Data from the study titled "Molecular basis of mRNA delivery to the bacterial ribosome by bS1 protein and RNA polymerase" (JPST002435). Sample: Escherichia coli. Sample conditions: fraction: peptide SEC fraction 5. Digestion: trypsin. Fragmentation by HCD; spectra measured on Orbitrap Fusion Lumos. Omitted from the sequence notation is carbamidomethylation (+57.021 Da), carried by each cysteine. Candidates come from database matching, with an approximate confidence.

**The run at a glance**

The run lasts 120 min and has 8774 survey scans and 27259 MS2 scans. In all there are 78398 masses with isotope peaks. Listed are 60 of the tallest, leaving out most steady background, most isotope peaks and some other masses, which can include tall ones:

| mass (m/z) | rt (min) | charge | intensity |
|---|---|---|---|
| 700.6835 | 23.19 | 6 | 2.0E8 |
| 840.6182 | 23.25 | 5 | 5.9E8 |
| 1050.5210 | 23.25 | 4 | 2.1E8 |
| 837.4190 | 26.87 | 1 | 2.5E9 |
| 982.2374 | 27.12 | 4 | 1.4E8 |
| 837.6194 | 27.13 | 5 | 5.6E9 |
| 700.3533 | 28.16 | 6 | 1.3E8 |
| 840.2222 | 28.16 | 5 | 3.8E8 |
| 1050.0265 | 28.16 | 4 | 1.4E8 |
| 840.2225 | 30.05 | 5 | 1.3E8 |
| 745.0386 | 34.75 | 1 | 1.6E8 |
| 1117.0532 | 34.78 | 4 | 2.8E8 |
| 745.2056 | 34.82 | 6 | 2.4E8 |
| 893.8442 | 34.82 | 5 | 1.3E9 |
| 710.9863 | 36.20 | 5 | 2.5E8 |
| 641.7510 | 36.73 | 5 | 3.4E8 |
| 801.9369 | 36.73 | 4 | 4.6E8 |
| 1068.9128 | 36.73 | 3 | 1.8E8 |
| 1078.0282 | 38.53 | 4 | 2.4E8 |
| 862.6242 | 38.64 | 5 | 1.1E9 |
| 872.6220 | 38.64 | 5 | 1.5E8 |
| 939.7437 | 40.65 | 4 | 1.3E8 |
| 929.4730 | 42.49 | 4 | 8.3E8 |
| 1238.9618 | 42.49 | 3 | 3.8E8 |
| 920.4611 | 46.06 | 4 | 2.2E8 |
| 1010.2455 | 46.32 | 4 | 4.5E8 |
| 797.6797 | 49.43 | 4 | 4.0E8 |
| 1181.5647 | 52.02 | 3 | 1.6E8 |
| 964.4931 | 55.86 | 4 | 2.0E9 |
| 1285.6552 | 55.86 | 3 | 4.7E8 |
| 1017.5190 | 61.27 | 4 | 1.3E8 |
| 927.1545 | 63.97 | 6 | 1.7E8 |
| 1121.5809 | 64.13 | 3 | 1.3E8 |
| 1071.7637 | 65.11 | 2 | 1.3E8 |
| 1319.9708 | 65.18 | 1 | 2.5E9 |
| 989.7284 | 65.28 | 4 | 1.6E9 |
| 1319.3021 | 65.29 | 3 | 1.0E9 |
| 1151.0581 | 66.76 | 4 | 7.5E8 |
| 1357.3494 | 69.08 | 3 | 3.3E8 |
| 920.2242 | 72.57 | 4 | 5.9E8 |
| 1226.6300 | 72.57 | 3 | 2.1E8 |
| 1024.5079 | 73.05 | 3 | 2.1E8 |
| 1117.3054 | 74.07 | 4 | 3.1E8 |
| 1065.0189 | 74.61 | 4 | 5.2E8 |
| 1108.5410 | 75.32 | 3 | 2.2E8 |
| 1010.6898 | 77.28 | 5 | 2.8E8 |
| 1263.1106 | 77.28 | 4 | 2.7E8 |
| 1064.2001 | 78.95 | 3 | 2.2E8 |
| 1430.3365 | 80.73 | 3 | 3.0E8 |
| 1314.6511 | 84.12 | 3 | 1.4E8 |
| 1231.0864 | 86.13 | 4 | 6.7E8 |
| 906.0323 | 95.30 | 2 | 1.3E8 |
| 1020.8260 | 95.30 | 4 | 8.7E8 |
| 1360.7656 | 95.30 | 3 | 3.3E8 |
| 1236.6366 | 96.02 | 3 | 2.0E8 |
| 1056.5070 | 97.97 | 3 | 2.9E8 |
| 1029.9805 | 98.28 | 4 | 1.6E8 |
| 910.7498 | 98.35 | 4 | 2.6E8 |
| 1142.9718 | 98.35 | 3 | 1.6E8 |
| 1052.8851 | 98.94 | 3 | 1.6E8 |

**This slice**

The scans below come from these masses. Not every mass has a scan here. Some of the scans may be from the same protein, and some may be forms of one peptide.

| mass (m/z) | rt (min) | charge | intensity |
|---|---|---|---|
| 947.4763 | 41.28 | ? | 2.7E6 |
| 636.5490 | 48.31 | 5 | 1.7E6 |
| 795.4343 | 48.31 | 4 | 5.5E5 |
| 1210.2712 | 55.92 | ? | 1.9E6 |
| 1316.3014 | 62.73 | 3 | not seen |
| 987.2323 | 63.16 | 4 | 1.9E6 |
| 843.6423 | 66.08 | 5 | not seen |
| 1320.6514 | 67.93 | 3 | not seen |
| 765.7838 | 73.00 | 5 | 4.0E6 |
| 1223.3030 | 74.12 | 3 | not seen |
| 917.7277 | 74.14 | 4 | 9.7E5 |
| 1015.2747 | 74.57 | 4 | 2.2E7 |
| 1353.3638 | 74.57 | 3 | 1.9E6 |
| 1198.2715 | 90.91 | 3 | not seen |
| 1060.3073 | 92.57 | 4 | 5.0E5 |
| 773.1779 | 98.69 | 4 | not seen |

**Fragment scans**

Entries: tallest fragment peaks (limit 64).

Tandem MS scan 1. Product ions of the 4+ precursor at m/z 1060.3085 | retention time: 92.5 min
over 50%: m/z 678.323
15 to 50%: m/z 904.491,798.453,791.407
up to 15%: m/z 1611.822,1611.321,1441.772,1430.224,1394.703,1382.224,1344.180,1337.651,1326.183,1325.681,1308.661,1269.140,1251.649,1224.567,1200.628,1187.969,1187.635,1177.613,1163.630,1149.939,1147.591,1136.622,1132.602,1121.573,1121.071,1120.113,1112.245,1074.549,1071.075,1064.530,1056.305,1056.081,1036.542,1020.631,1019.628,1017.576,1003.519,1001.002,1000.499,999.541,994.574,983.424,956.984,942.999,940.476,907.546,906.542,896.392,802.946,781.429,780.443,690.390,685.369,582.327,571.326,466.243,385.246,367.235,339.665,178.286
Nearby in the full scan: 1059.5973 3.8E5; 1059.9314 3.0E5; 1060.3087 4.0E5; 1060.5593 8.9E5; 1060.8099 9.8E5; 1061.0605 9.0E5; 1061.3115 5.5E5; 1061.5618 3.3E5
Peptide candidates:
* LATVWNIPVATNVATADFIIQSPHFNDAVDILIPDYQR | confident, 99%
Fragment ions: {"y5++": 339.665, "b4-H2O+": 367.235, "b4+": 385.246, "y3+": 466.243, "b5+": 571.326, "internal PVATNV": 582.327, "y5+": 678.323, "b6+": 685.369, "b7-H2O+": 780.443, "b7-NH3+": 781.429, "y6+": 791.407, "b7+": 798.453, "y7+": 904.491, "y16++": 956.984, "b9+": 994.574, "y17++": 1000.499, "y17++ iso1": 1001.002, "y8+": 1017.576, "y18++": 1064.530, "y19++": 1121.071, "y19++ iso1": 1121.573, "y9+": 1132.602, "y31+++": 1147.591, "y20++": 1177.613, "y22++": 1308.661, "y23++": 1344.180, "y24++": 1394.703, "y25++": 1430.224, "b30++": 1611.321, "b30++ iso1": 1611.822}

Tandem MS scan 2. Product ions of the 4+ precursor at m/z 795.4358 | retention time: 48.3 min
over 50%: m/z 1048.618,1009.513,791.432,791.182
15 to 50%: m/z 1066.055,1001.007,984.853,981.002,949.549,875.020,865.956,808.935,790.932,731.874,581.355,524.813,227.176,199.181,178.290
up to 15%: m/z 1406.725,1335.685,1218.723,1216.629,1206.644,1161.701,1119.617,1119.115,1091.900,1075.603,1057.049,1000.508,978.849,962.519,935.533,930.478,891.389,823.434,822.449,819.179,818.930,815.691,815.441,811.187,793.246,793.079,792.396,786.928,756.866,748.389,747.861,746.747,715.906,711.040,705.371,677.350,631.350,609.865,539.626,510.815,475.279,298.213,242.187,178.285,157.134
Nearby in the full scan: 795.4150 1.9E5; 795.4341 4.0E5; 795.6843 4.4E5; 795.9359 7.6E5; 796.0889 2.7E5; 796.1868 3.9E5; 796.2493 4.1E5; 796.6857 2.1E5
Peptide candidates:
* LLAITHVSNVLGTENPLAEMITLAHQHGAK | confident, 99%
Fragment ions: {"a2+": 199.181, "b2+": 227.176, "b3+": 298.213, "b9++": 475.279, "b10++": 524.813, "y15+++": 539.626, "b11++": 581.355, "b12++": 609.865, "y6+": 677.350, "y20+++": 711.040, "b14-H2O++": 715.906, "y7+": 748.389, "parent-H2O++++": 790.932, "parent-NH3++++": 791.182, "parent-NH3++++ iso1": 791.432, "y15++": 808.935, "y16++": 865.956, "y17++": 930.478, "b9+": 949.549, "y9+": 962.519, "y18++": 981.002, "y28+++": 984.853, "y19-H2O++": 1000.508, "y19-NH3++": 1001.007, "y19++": 1009.513, "b10+": 1048.618, "y20-H2O++": 1057.049, "y20++": 1066.055, "y10+": 1075.603, "b11+": 1161.701, "y11+": 1206.644, "b12+": 1218.723, "y12+": 1335.685, "y13+": 1406.725}

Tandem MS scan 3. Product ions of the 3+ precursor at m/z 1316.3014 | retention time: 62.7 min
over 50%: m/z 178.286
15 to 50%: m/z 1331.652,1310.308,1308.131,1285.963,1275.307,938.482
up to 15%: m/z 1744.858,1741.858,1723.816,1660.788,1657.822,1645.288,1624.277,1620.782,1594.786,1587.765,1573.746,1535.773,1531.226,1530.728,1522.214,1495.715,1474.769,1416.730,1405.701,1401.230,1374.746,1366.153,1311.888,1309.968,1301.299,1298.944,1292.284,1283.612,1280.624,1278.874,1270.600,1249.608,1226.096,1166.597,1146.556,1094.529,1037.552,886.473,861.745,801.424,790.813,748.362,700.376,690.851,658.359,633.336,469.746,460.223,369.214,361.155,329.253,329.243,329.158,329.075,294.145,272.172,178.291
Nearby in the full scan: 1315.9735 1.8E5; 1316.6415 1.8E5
Peptide candidates:
* VTCVVVDISKDDPEVQ(deam)FSWFVDDVEVHTAQTQPR | possible, 60%
* VTCVVVDISKDDPEVQFSWFVDDVEVHTAQTQPR picked at isotope +1 | unlikely, 25%
* another sequence or form | unlikely, 15%
Fragment ions for the leading candidate: {"y2+": 272.172, "b3+": 361.155, "b4+": 460.223, "y8++": 469.746, "y11++": 633.336, "b6+": 658.359, "y12++": 690.851, "y6+": 700.376, "y13++": 748.362, "y7+": 801.424, "b8+": 886.473, "y8+": 938.482, "y9+": 1037.552, "b19-H2O++": 1094.529, "y10+": 1166.597, "parent-H2O+++": 1310.308, "b12+": 1331.652, "y23++": 1366.153, "y13+": 1495.715, "y26-H2O++": 1522.214, "y26++": 1531.226, "b27++": 1573.746, "y27++": 1587.765, "y14+": 1594.786, "b28++": 1624.277, "y28++": 1645.288, "b30++": 1723.816, "y15+": 1741.858}

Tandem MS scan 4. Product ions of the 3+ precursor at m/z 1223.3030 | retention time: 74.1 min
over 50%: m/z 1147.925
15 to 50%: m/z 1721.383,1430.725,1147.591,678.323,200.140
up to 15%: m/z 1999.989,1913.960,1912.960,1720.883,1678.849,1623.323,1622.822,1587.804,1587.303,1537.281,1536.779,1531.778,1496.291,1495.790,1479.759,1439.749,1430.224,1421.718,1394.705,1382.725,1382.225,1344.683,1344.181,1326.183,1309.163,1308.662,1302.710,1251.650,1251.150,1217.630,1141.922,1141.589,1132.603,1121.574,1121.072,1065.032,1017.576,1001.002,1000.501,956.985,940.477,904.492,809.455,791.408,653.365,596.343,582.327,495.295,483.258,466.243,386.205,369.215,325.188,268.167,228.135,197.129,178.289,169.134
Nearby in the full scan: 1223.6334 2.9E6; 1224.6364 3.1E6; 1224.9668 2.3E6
Compared with scan 1, this peptide measures about 570.32 Da lighter. Shared peaks include scan 1's y16++, y17++, y19++, y22++, y23++, y24++, y25++ and y31+++. Shifted by that mass: scan 1's b7+ to 228.135 (b2+ here).
Peptide candidates:
* NIPVATNVATADFIIQSPHFNDAVDILIPDYQR | confident, 99%
Fragment ions: {"internal PV-CO": 169.134, "internal PV": 197.129, "a2+": 200.140, "b2+": 228.135, "internal PVA": 268.167, "b3+": 325.188, "internal PVAT": 369.215, "internal VATN": 386.205, "y3+": 466.243, "internal PVATN": 483.258, "b5+": 495.295, "internal PVATNV": 582.327, "b6+": 596.343, "y5+": 678.323, "y6+": 791.408, "b8+": 809.455, "y7+": 904.492, "y16++": 956.985, "y17++": 1000.501, "y17++ iso1": 1001.002, "y8+": 1017.576, "y19++": 1121.072, "y19++ iso1": 1121.574, "y9+": 1132.603, "y31+++": 1147.591, "y31+++ iso1": 1147.925, "parent-NH3+++": 1217.630, "y21++": 1251.150, "y21++ iso1": 1251.650, "y11+": 1302.710, "y22++": 1308.662, "y22++ iso1": 1309.163, "y23++": 1344.181, "y23++ iso1": 1344.683, "y24++": 1394.705, "y25-NH3++": 1421.718, "y25++": 1430.224, "b27-NH3++": 1430.725, "y26++": 1479.759, "b28++": 1495.790, "b28++ iso1": 1496.291, "y13+": 1531.778, "y27++": 1536.779, "y27++ iso1": 1537.281, "y28++": 1587.303, "y28++ iso1": 1587.804, "y29++": 1622.822, "y29++ iso1": 1623.323, "y14+": 1678.849, "y31++": 1720.883, "y31++ iso1": 1721.383, "y16+": 1912.960, "y16+ iso1": 1913.960, "y17+": 1999.989}

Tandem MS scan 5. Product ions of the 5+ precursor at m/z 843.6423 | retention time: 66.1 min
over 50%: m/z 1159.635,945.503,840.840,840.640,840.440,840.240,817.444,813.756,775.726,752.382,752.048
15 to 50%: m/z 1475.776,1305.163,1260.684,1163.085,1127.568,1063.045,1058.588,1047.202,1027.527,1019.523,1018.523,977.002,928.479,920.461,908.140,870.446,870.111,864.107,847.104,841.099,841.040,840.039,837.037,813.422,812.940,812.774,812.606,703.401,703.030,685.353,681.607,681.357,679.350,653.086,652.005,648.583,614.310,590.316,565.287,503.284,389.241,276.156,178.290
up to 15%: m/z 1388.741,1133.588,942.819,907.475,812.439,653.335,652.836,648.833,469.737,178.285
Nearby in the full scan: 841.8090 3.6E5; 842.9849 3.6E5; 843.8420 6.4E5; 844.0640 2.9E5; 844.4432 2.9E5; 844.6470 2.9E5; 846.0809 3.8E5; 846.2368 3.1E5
Peptide candidates:
* RLSACHNVLFTGHQAFLTAEALTSISQTTLQNLSNLEK | confident, 99%
Fragment ions: {"y2+": 276.156, "y3+": 389.241, "b8++": 469.737, "y4+": 503.284, "y5+": 590.316, "b18+++": 685.353, "y6+": 703.401, "b20+++": 752.048, "b20+++ iso1": 752.382, "b21+++": 775.726, "b22+++": 813.422, "b22+++ iso1": 813.756, "y7+": 817.444, "parent-H2O^5": 840.039, "parent-NH3^5": 840.240, "parent-NH3^5 iso1": 840.440, "parent-NH3^5 iso2": 840.640, "parent-NH3^5 iso3": 840.840, "b23+++": 847.104, "b16++": 920.461, "y8-NH3+": 928.479, "b26+++": 942.819, "y8+": 945.503, "b17++": 977.002, "b18-H2O++": 1018.523, "b18++": 1027.527, "y9+": 1058.588, "b19++": 1063.045, "b20++": 1127.568, "y10+": 1159.635, "b21++": 1163.085, "y11+": 1260.684, "b24-NH3++": 1305.163, "y12+": 1388.741, "y13+": 1475.776}

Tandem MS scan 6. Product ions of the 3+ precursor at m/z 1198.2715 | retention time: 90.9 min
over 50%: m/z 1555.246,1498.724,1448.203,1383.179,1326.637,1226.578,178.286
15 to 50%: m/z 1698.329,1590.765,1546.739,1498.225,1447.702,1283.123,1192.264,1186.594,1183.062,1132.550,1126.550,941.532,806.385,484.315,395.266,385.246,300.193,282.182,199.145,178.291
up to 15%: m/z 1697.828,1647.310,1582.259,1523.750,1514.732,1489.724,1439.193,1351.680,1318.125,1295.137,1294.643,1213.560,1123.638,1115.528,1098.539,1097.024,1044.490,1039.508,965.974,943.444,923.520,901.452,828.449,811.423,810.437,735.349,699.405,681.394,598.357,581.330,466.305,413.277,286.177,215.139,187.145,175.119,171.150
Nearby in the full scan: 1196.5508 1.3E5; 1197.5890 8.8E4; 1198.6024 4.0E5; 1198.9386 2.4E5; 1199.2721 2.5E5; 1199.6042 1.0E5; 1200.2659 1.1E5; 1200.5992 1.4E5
Peptide candidates:
* VVTLANTEISLSTADFELLW(diox)ELATHAGQIM(ox)DR | likely, 80%
* another sequence or form | unlikely, 20%
Fragment ions: {"a2+": 171.150, "y1+": 175.119, "internal TL-CO": 187.145, "b2+": 199.145, "internal TL": 215.139, "b3-H2O+": 282.182, "internal TLA": 286.177, "b3+": 300.193, "internal VTLA": 385.246, "b4-H2O+": 395.266, "b4+": 413.277, "b5-H2O+": 466.305, "b5+": 484.315, "b6-NH3+": 581.330, "b6+": 598.357, "b7-H2O+": 681.394, "b7+": 699.405, "y6+": 735.349, "y7+": 806.385, "b8-H2O+": 810.437, "b8-NH3+": 811.423, "b8+": 828.449, "y15++": 901.452, "b9-H2O+": 923.520, "b9+": 941.532, "y8+": 943.444, "y16++": 965.974, "y17++": 1039.508, "y9+": 1044.490, "y18++": 1097.024, "y29+++": 1098.539, "y10+": 1115.528, "b11-H2O+": 1123.638, "y20++": 1183.062, "parent-H2O+++": 1192.264, "y21++": 1226.578, "y22++": 1283.123, "y23-CH4SO++": 1294.643, "y23-CH4SO++ iso1": 1295.137, "y23-NH3++": 1318.125, "y23++": 1326.637, "y24++": 1383.179, "y25-NH3++": 1439.193, "y25++": 1447.702, "y25++ iso1": 1448.203, "y26-NH3++": 1489.724, "y26++": 1498.225, "y26++ iso1": 1498.724, "y27-NH3++": 1546.739, "y27++": 1555.246, "y28-NH3++": 1582.259, "y28++": 1590.765, "y29++": 1647.310, "y30++": 1697.828, "y30++ iso1": 1698.329}

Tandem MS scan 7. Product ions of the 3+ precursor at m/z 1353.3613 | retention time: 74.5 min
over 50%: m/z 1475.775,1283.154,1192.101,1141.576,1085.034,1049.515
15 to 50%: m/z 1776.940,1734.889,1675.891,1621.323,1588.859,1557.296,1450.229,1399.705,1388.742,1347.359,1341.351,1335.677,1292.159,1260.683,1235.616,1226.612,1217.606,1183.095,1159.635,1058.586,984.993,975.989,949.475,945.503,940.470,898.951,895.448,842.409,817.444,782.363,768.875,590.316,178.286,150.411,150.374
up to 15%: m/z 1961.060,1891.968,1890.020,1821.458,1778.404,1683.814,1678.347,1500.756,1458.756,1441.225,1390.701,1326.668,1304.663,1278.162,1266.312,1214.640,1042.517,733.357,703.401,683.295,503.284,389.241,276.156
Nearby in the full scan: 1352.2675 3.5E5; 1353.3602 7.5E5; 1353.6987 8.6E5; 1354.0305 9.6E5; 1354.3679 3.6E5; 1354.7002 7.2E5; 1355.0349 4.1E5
Compared with scan 5, the neutral mass is about 156.11 Da lighter. Shared peaks include that scan's y6+, y7+, y8+, y9+, y10+, y11+, y12+ and y13+. Moved by the same mass, divided by the ion's charge: scan 5's b16++ to 842.409 (b15++ here), b17++ to 898.951 (b16++ here), b18++ to 949.475 (b17++ here), b19++ to 984.993 (b18++ here), b20++ to 1049.515 (b19++ here).
Peptide candidates:
* LSACHNVLFTGHQAFLTAEALTSISQTTLQNLSNLEK | confident, 99%
Fragment ions: {"y2+": 276.156, "y3+": 389.241, "y4+": 503.284, "y5+": 590.316, "b6+": 683.295, "y6+": 703.401, "b13++": 733.357, "b14++": 768.875, "b7+": 782.363, "y7+": 817.444, "b15++": 842.409, "b8+": 895.448, "b16++": 898.951, "b17-H2O++": 940.470, "y8+": 945.503, "b17++": 949.475, "b18-H2O++": 975.989, "b18++": 984.993, "b9+": 1042.517, "b19++": 1049.515, "y9+": 1058.586, "b20++": 1085.034, "b21++": 1141.576, "y10+": 1159.635, "b22-H2O++": 1183.095, "b22++": 1192.101, "b23-H2O++": 1226.612, "b23++": 1235.616, "y11+": 1260.683, "b24-H2O++": 1283.154, "b24++": 1292.159, "b25-H2O++": 1326.668, "b25++": 1335.677, "parent-H2O+++": 1347.359, "y12+": 1388.742, "b26-H2O++": 1390.701, "b26++": 1399.705, "b27-H2O++": 1441.225, "b27++": 1450.229, "y13-NH3+": 1458.756, "y13+": 1475.775, "b28++": 1500.756, "b29++": 1557.296, "y14+": 1588.859, "b30++": 1621.323, "y15+": 1675.891, "b31++": 1678.347, "b15+": 1683.814, "b32++": 1734.889, "y16+": 1776.940, "b33++": 1778.404, "y17+": 1890.020, "b35++": 1891.968, "y18+": 1961.060}

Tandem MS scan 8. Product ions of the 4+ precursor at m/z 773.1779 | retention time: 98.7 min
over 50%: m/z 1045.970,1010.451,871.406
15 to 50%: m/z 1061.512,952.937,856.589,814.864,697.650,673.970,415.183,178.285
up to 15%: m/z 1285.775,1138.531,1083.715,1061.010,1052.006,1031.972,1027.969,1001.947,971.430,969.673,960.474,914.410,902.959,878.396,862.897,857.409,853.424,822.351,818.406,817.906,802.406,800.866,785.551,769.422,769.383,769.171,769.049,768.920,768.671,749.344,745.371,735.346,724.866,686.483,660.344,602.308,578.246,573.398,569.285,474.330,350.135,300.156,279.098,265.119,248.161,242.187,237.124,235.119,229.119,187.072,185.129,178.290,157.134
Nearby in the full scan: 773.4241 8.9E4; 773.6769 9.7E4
Peptide candidates:
* HPLKDLDQQMIEWAVDSNIAVLVLLTK | confident, 99%
Fragment ions: {"b2+": 235.119, "y2+": 248.161, "y4+": 474.330, "b14+++": 569.285, "y5+": 573.398, "b15+++": 602.308, "b11++": 660.344, "y6+": 686.483, "b12++": 724.866, "b19+++": 745.371, "parent-H2O++++": 768.671, "parent-NH3++++": 768.920, "b20+++": 769.049, "parent-NH3++++ iso1": 769.171, "b20+++ iso1": 769.383, "parent-NH3++++ iso2": 769.422, "y7+": 785.551, "b7-NH3+": 802.406, "b13++": 817.906, "b13++ iso1": 818.406, "b14++": 853.424, "y8+": 856.589, "b15++": 902.959, "b16++": 960.474, "y9+": 969.673, "b18-H2O++": 1052.006, "b18++": 1061.010, "b18++ iso1": 1061.512, "y10+": 1083.715, "y12+": 1285.775}

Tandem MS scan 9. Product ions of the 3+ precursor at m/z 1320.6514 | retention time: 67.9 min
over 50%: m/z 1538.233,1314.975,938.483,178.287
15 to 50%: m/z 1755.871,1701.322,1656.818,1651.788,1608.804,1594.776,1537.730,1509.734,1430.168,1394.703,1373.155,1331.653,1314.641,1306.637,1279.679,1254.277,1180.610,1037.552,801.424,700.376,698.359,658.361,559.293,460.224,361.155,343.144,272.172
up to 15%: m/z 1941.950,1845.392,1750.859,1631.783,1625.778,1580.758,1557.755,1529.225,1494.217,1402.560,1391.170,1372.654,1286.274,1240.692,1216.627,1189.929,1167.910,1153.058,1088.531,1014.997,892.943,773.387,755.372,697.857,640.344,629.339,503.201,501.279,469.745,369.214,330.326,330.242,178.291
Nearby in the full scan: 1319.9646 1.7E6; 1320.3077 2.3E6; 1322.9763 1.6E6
Peptide candidates:
* VTCVVVDISKDDPEVQFSWFVDDVE(me)VHTAQTQPR | probable, 90%
Fragment ions: {"y2+": 272.172, "b3-H2O+": 343.144, "b3+": 361.155, "b4+": 460.224, "y8++": 469.745, "y4+": 501.279, "b5+": 559.293, "y5+": 629.339, "y11++": 640.344, "b6+": 658.361, "y12++": 697.857, "y12++ iso1": 698.359, "y6+": 700.376, "y13++": 755.372, "b7+": 773.387, "y7+": 801.424, "b16++": 892.943, "y8+": 938.483, "y17++": 1014.997, "y9+": 1037.552, "y18++": 1088.531, "y10+": 1180.610, "b11+": 1216.627, "y11+": 1279.679, "y22-NH3++": 1306.637, "parent-H2O+++": 1314.641, "parent-NH3+++": 1314.975, "b12+": 1331.653, "y23++": 1372.654, "y23++ iso1": 1373.155, "y12+": 1394.703, "y24++": 1430.168, "y25++": 1494.217, "y13+": 1509.734, "y26-NH3++": 1529.225, "y26++": 1537.730, "y26++ iso1": 1538.233, "b14+": 1557.755, "y14+": 1608.804, "y28++": 1651.788, "b15+": 1656.818, "y29++": 1701.322, "y30++": 1750.859, "y15+": 1755.871, "y16+": 1941.950}

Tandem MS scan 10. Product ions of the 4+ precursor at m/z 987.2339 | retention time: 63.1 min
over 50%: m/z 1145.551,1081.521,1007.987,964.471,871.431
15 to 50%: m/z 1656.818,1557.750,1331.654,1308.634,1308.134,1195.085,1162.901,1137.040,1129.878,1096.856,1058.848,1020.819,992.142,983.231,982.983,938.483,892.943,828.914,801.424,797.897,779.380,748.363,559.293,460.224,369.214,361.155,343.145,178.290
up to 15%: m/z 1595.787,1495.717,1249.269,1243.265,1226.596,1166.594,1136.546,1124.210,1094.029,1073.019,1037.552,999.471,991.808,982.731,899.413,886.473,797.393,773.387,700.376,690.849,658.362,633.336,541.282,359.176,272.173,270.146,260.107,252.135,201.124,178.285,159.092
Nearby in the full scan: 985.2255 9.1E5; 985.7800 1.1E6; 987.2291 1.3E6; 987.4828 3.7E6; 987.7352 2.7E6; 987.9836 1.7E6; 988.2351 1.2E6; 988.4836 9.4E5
Against scan 9, the neutral mass is about 14.03 Da lighter. Recurring here: scan 9's b14+, b15+, b16++, y2+, y6+, y7+, y8+ and y9+. Shifted by that mass, divided by the ion's charge: scan 9's y10+ to 1166.594, y11++ to 633.336, y12++ to 690.849, y13+ to 1495.717, y13++ to 748.363.
Peptide candidates:
* VTCVVVDISKDDPEVQFSWFVDDVEVHTAQTQPR | confident, 99%
Fragment ions: {"imm W": 159.092, "b2+": 201.124, "internal CV": 260.107, "y2+": 272.173, "b3-H2O+": 343.145, "internal CVV": 359.176, "b3+": 361.155, "b4+": 460.224, "b5-H2O+": 541.282, "b5+": 559.293, "y11++": 633.336, "b6+": 658.362, "y12++": 690.849, "y6+": 700.376, "y13++": 748.363, "b7+": 773.387, "b14++": 779.380, "y14++": 797.897, "y7+": 801.424, "b15++": 828.914, "y15++": 871.431, "b8+": 886.473, "b16++": 892.943, "y8+": 938.483, "y16++": 964.471, "parent-H2O++++": 982.731, "parent-NH3++++": 982.983, "parent-NH3++++ iso1": 983.231, "y25+++": 991.808, "y25+++ iso1": 992.142, "y17-NH3++": 999.471, "y17++": 1007.987, "y26+++": 1020.819, "y9+": 1037.552, "y18-NH3++": 1073.019, "y18++": 1081.521, "b19-H2O++": 1094.029, "y28+++": 1096.856, "y29+++": 1129.878, "y19-H2O++": 1136.546, "y19-NH3++": 1137.040, "y19++": 1145.551, "y30+++": 1162.901, "y10+": 1166.594, "y20++": 1195.085, "y32+++": 1249.269, "y22++": 1308.134, "y22++ iso1": 1308.634, "b12+": 1331.654, "y13+": 1495.717, "b14+": 1557.750, "b15+": 1656.818}

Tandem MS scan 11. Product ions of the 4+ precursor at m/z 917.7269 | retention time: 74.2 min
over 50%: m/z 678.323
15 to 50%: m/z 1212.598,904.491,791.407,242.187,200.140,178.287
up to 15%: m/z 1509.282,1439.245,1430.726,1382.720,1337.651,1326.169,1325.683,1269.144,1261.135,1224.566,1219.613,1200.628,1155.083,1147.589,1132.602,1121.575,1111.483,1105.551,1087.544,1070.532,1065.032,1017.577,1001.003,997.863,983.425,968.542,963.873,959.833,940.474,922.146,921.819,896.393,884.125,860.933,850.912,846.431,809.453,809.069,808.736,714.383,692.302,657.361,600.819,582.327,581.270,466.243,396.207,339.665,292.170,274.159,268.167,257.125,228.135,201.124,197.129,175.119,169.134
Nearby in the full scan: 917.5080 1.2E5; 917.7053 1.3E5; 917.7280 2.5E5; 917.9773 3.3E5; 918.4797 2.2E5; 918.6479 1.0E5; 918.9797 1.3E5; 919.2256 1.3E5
The same neutral mass as scan 4, at another charge and at about the same time. Shared peaks include that scan's b8+, y3+, y5+, y6+, y7+, y8+, y9+ and y31+++.
Peptide candidates:
* NIPVATNVATADFIIQSPHFNDAVDILIPDYQR | probable, 90%
Fragment ions: {"internal PV-CO": 169.134, "y1+": 175.119, "internal PV": 197.129, "a2+": 200.140, "b2+": 228.135, "internal PVA": 268.167, "y5++": 339.665, "y6++": 396.207, "y3+": 466.243, "y4+": 581.270, "internal PVATNV": 582.327, "y5+": 678.323, "y6+": 791.407, "b8+": 809.453, "y7+": 904.491, "y8+": 1017.577, "y9+": 1132.602, "y31+++": 1147.589, "b25++": 1326.169, "b27-NH3++": 1430.726, "b27++": 1439.245}

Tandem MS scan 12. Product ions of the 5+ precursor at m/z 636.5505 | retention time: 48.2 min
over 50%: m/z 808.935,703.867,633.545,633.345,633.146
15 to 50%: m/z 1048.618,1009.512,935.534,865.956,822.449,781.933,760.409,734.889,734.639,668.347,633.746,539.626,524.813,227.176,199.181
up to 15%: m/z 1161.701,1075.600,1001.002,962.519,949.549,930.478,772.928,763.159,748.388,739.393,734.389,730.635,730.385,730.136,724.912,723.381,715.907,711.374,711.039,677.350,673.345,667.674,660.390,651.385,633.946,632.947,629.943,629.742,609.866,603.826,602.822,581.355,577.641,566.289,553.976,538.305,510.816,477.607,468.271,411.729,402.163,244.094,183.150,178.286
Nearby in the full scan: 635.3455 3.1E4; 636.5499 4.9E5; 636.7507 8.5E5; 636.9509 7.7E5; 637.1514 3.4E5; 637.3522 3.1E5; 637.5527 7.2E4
The same neutral mass as scan 2, at another charge and at about the same time. Shared peaks include that scan's y9+, y10+, y15++, y15+++, y16++, y17++, y19++ and y20+++.
Peptide candidates:
* LLAITHVSNVLGTENPLAEMITLAHQHGAK | confident, 99%
Fragment ions: {"a2+": 199.181, "b2+": 227.176, "internal EN": 244.094, "internal GTEN": 402.163, "b10++": 524.813, "y10++": 538.305, "y15+++": 539.626, "y16+++": 577.641, "b11++": 581.355, "y11++": 603.826, "b12++": 609.866, "parent-H2O^5": 632.947, "parent-NH3^5": 633.146, "parent-NH3^5 iso1": 633.345, "parent-NH3^5 iso2": 633.545, "parent-NH3^5 iso3": 633.746, "b13-H2O++": 651.385, "b13++": 660.390, "y12++": 668.347, "y19+++": 673.345, "y6+": 677.350, "y13++": 703.867, "y20+++": 711.039, "y20+++ iso1": 711.374, "b14-H2O++": 715.907, "b14++": 724.912, "y7+": 748.388, "y14++": 760.409, "b15-H2O++": 772.928, "b15++": 781.933, "y15++": 808.935, "y16++": 865.956, "y17++": 930.478, "b9+": 949.549, "y9+": 962.519, "y19-NH3++": 1001.002, "y19++": 1009.512, "b10+": 1048.618, "y10+": 1075.600, "b11+": 1161.701}

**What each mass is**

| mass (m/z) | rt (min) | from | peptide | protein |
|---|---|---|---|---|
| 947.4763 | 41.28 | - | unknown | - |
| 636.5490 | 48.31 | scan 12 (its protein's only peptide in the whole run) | LLAITHVSNVLGTENPLAEMITLAHQHGAK | sufS (rests on one peptide) |
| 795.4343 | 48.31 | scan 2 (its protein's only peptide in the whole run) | LLAITHVSNVLGTENPLAEMITLAHQHGAK | sufS (rests on one peptide) |
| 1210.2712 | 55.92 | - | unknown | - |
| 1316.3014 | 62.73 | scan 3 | VTCVVVDISKDDPEVQ(deam)FSWFVDDVEVHTAQTQPR (uncertain) | - |
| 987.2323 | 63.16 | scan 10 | VTCVVVDISKDDPEVQFSWFVDDVEVHTAQTQPR | - |
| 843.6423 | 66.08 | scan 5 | RLSACHNVLFTGHQAFLTAEALTSISQTTLQNLSNLEK | ldhA |
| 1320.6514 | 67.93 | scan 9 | VTCVVVDISKDDPEVQFSWFVDDVE(me)VHTAQTQPR | - |
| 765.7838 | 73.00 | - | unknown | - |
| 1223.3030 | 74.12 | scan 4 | NIPVATNVATADFIIQSPHFNDAVDILIPDYQR | mgsA |
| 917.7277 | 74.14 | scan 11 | NIPVATNVATADFIIQSPHFNDAVDILIPDYQR | mgsA |
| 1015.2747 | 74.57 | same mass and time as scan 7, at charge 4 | LSACHNVLFTGHQAFLTAEALTSISQTTLQNLSNLEK | ldhA |
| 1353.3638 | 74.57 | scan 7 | LSACHNVLFTGHQAFLTAEALTSISQTTLQNLSNLEK | ldhA |
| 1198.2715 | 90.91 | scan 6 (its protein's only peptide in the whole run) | VVTLANTEISLSTADFELLW(diox)ELATHAGQIM(ox)DR (uncertain) | rstA, if the peptide is right (rests on one peptide) |
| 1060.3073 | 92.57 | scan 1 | LATVWNIPVATNVATADFIIQSPHFNDAVDILIPDYQR | mgsA |
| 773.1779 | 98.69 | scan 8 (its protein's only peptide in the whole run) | HPLKDLDQQMIEWAVDSNIAVLVLLTK | engB (rests on one peptide) |

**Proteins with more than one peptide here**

- Scans 1, 4 and 11: 2 peptides of Methylglyoxal synthase (mgsA, P0A732). These scans cover residues 108-145 of its 152 residues.
- Scans 5 and 7: 2 peptides of D-lactate dehydrogenase (ldhA, P52643). These scans cover residues 283-320 of its 329 residues.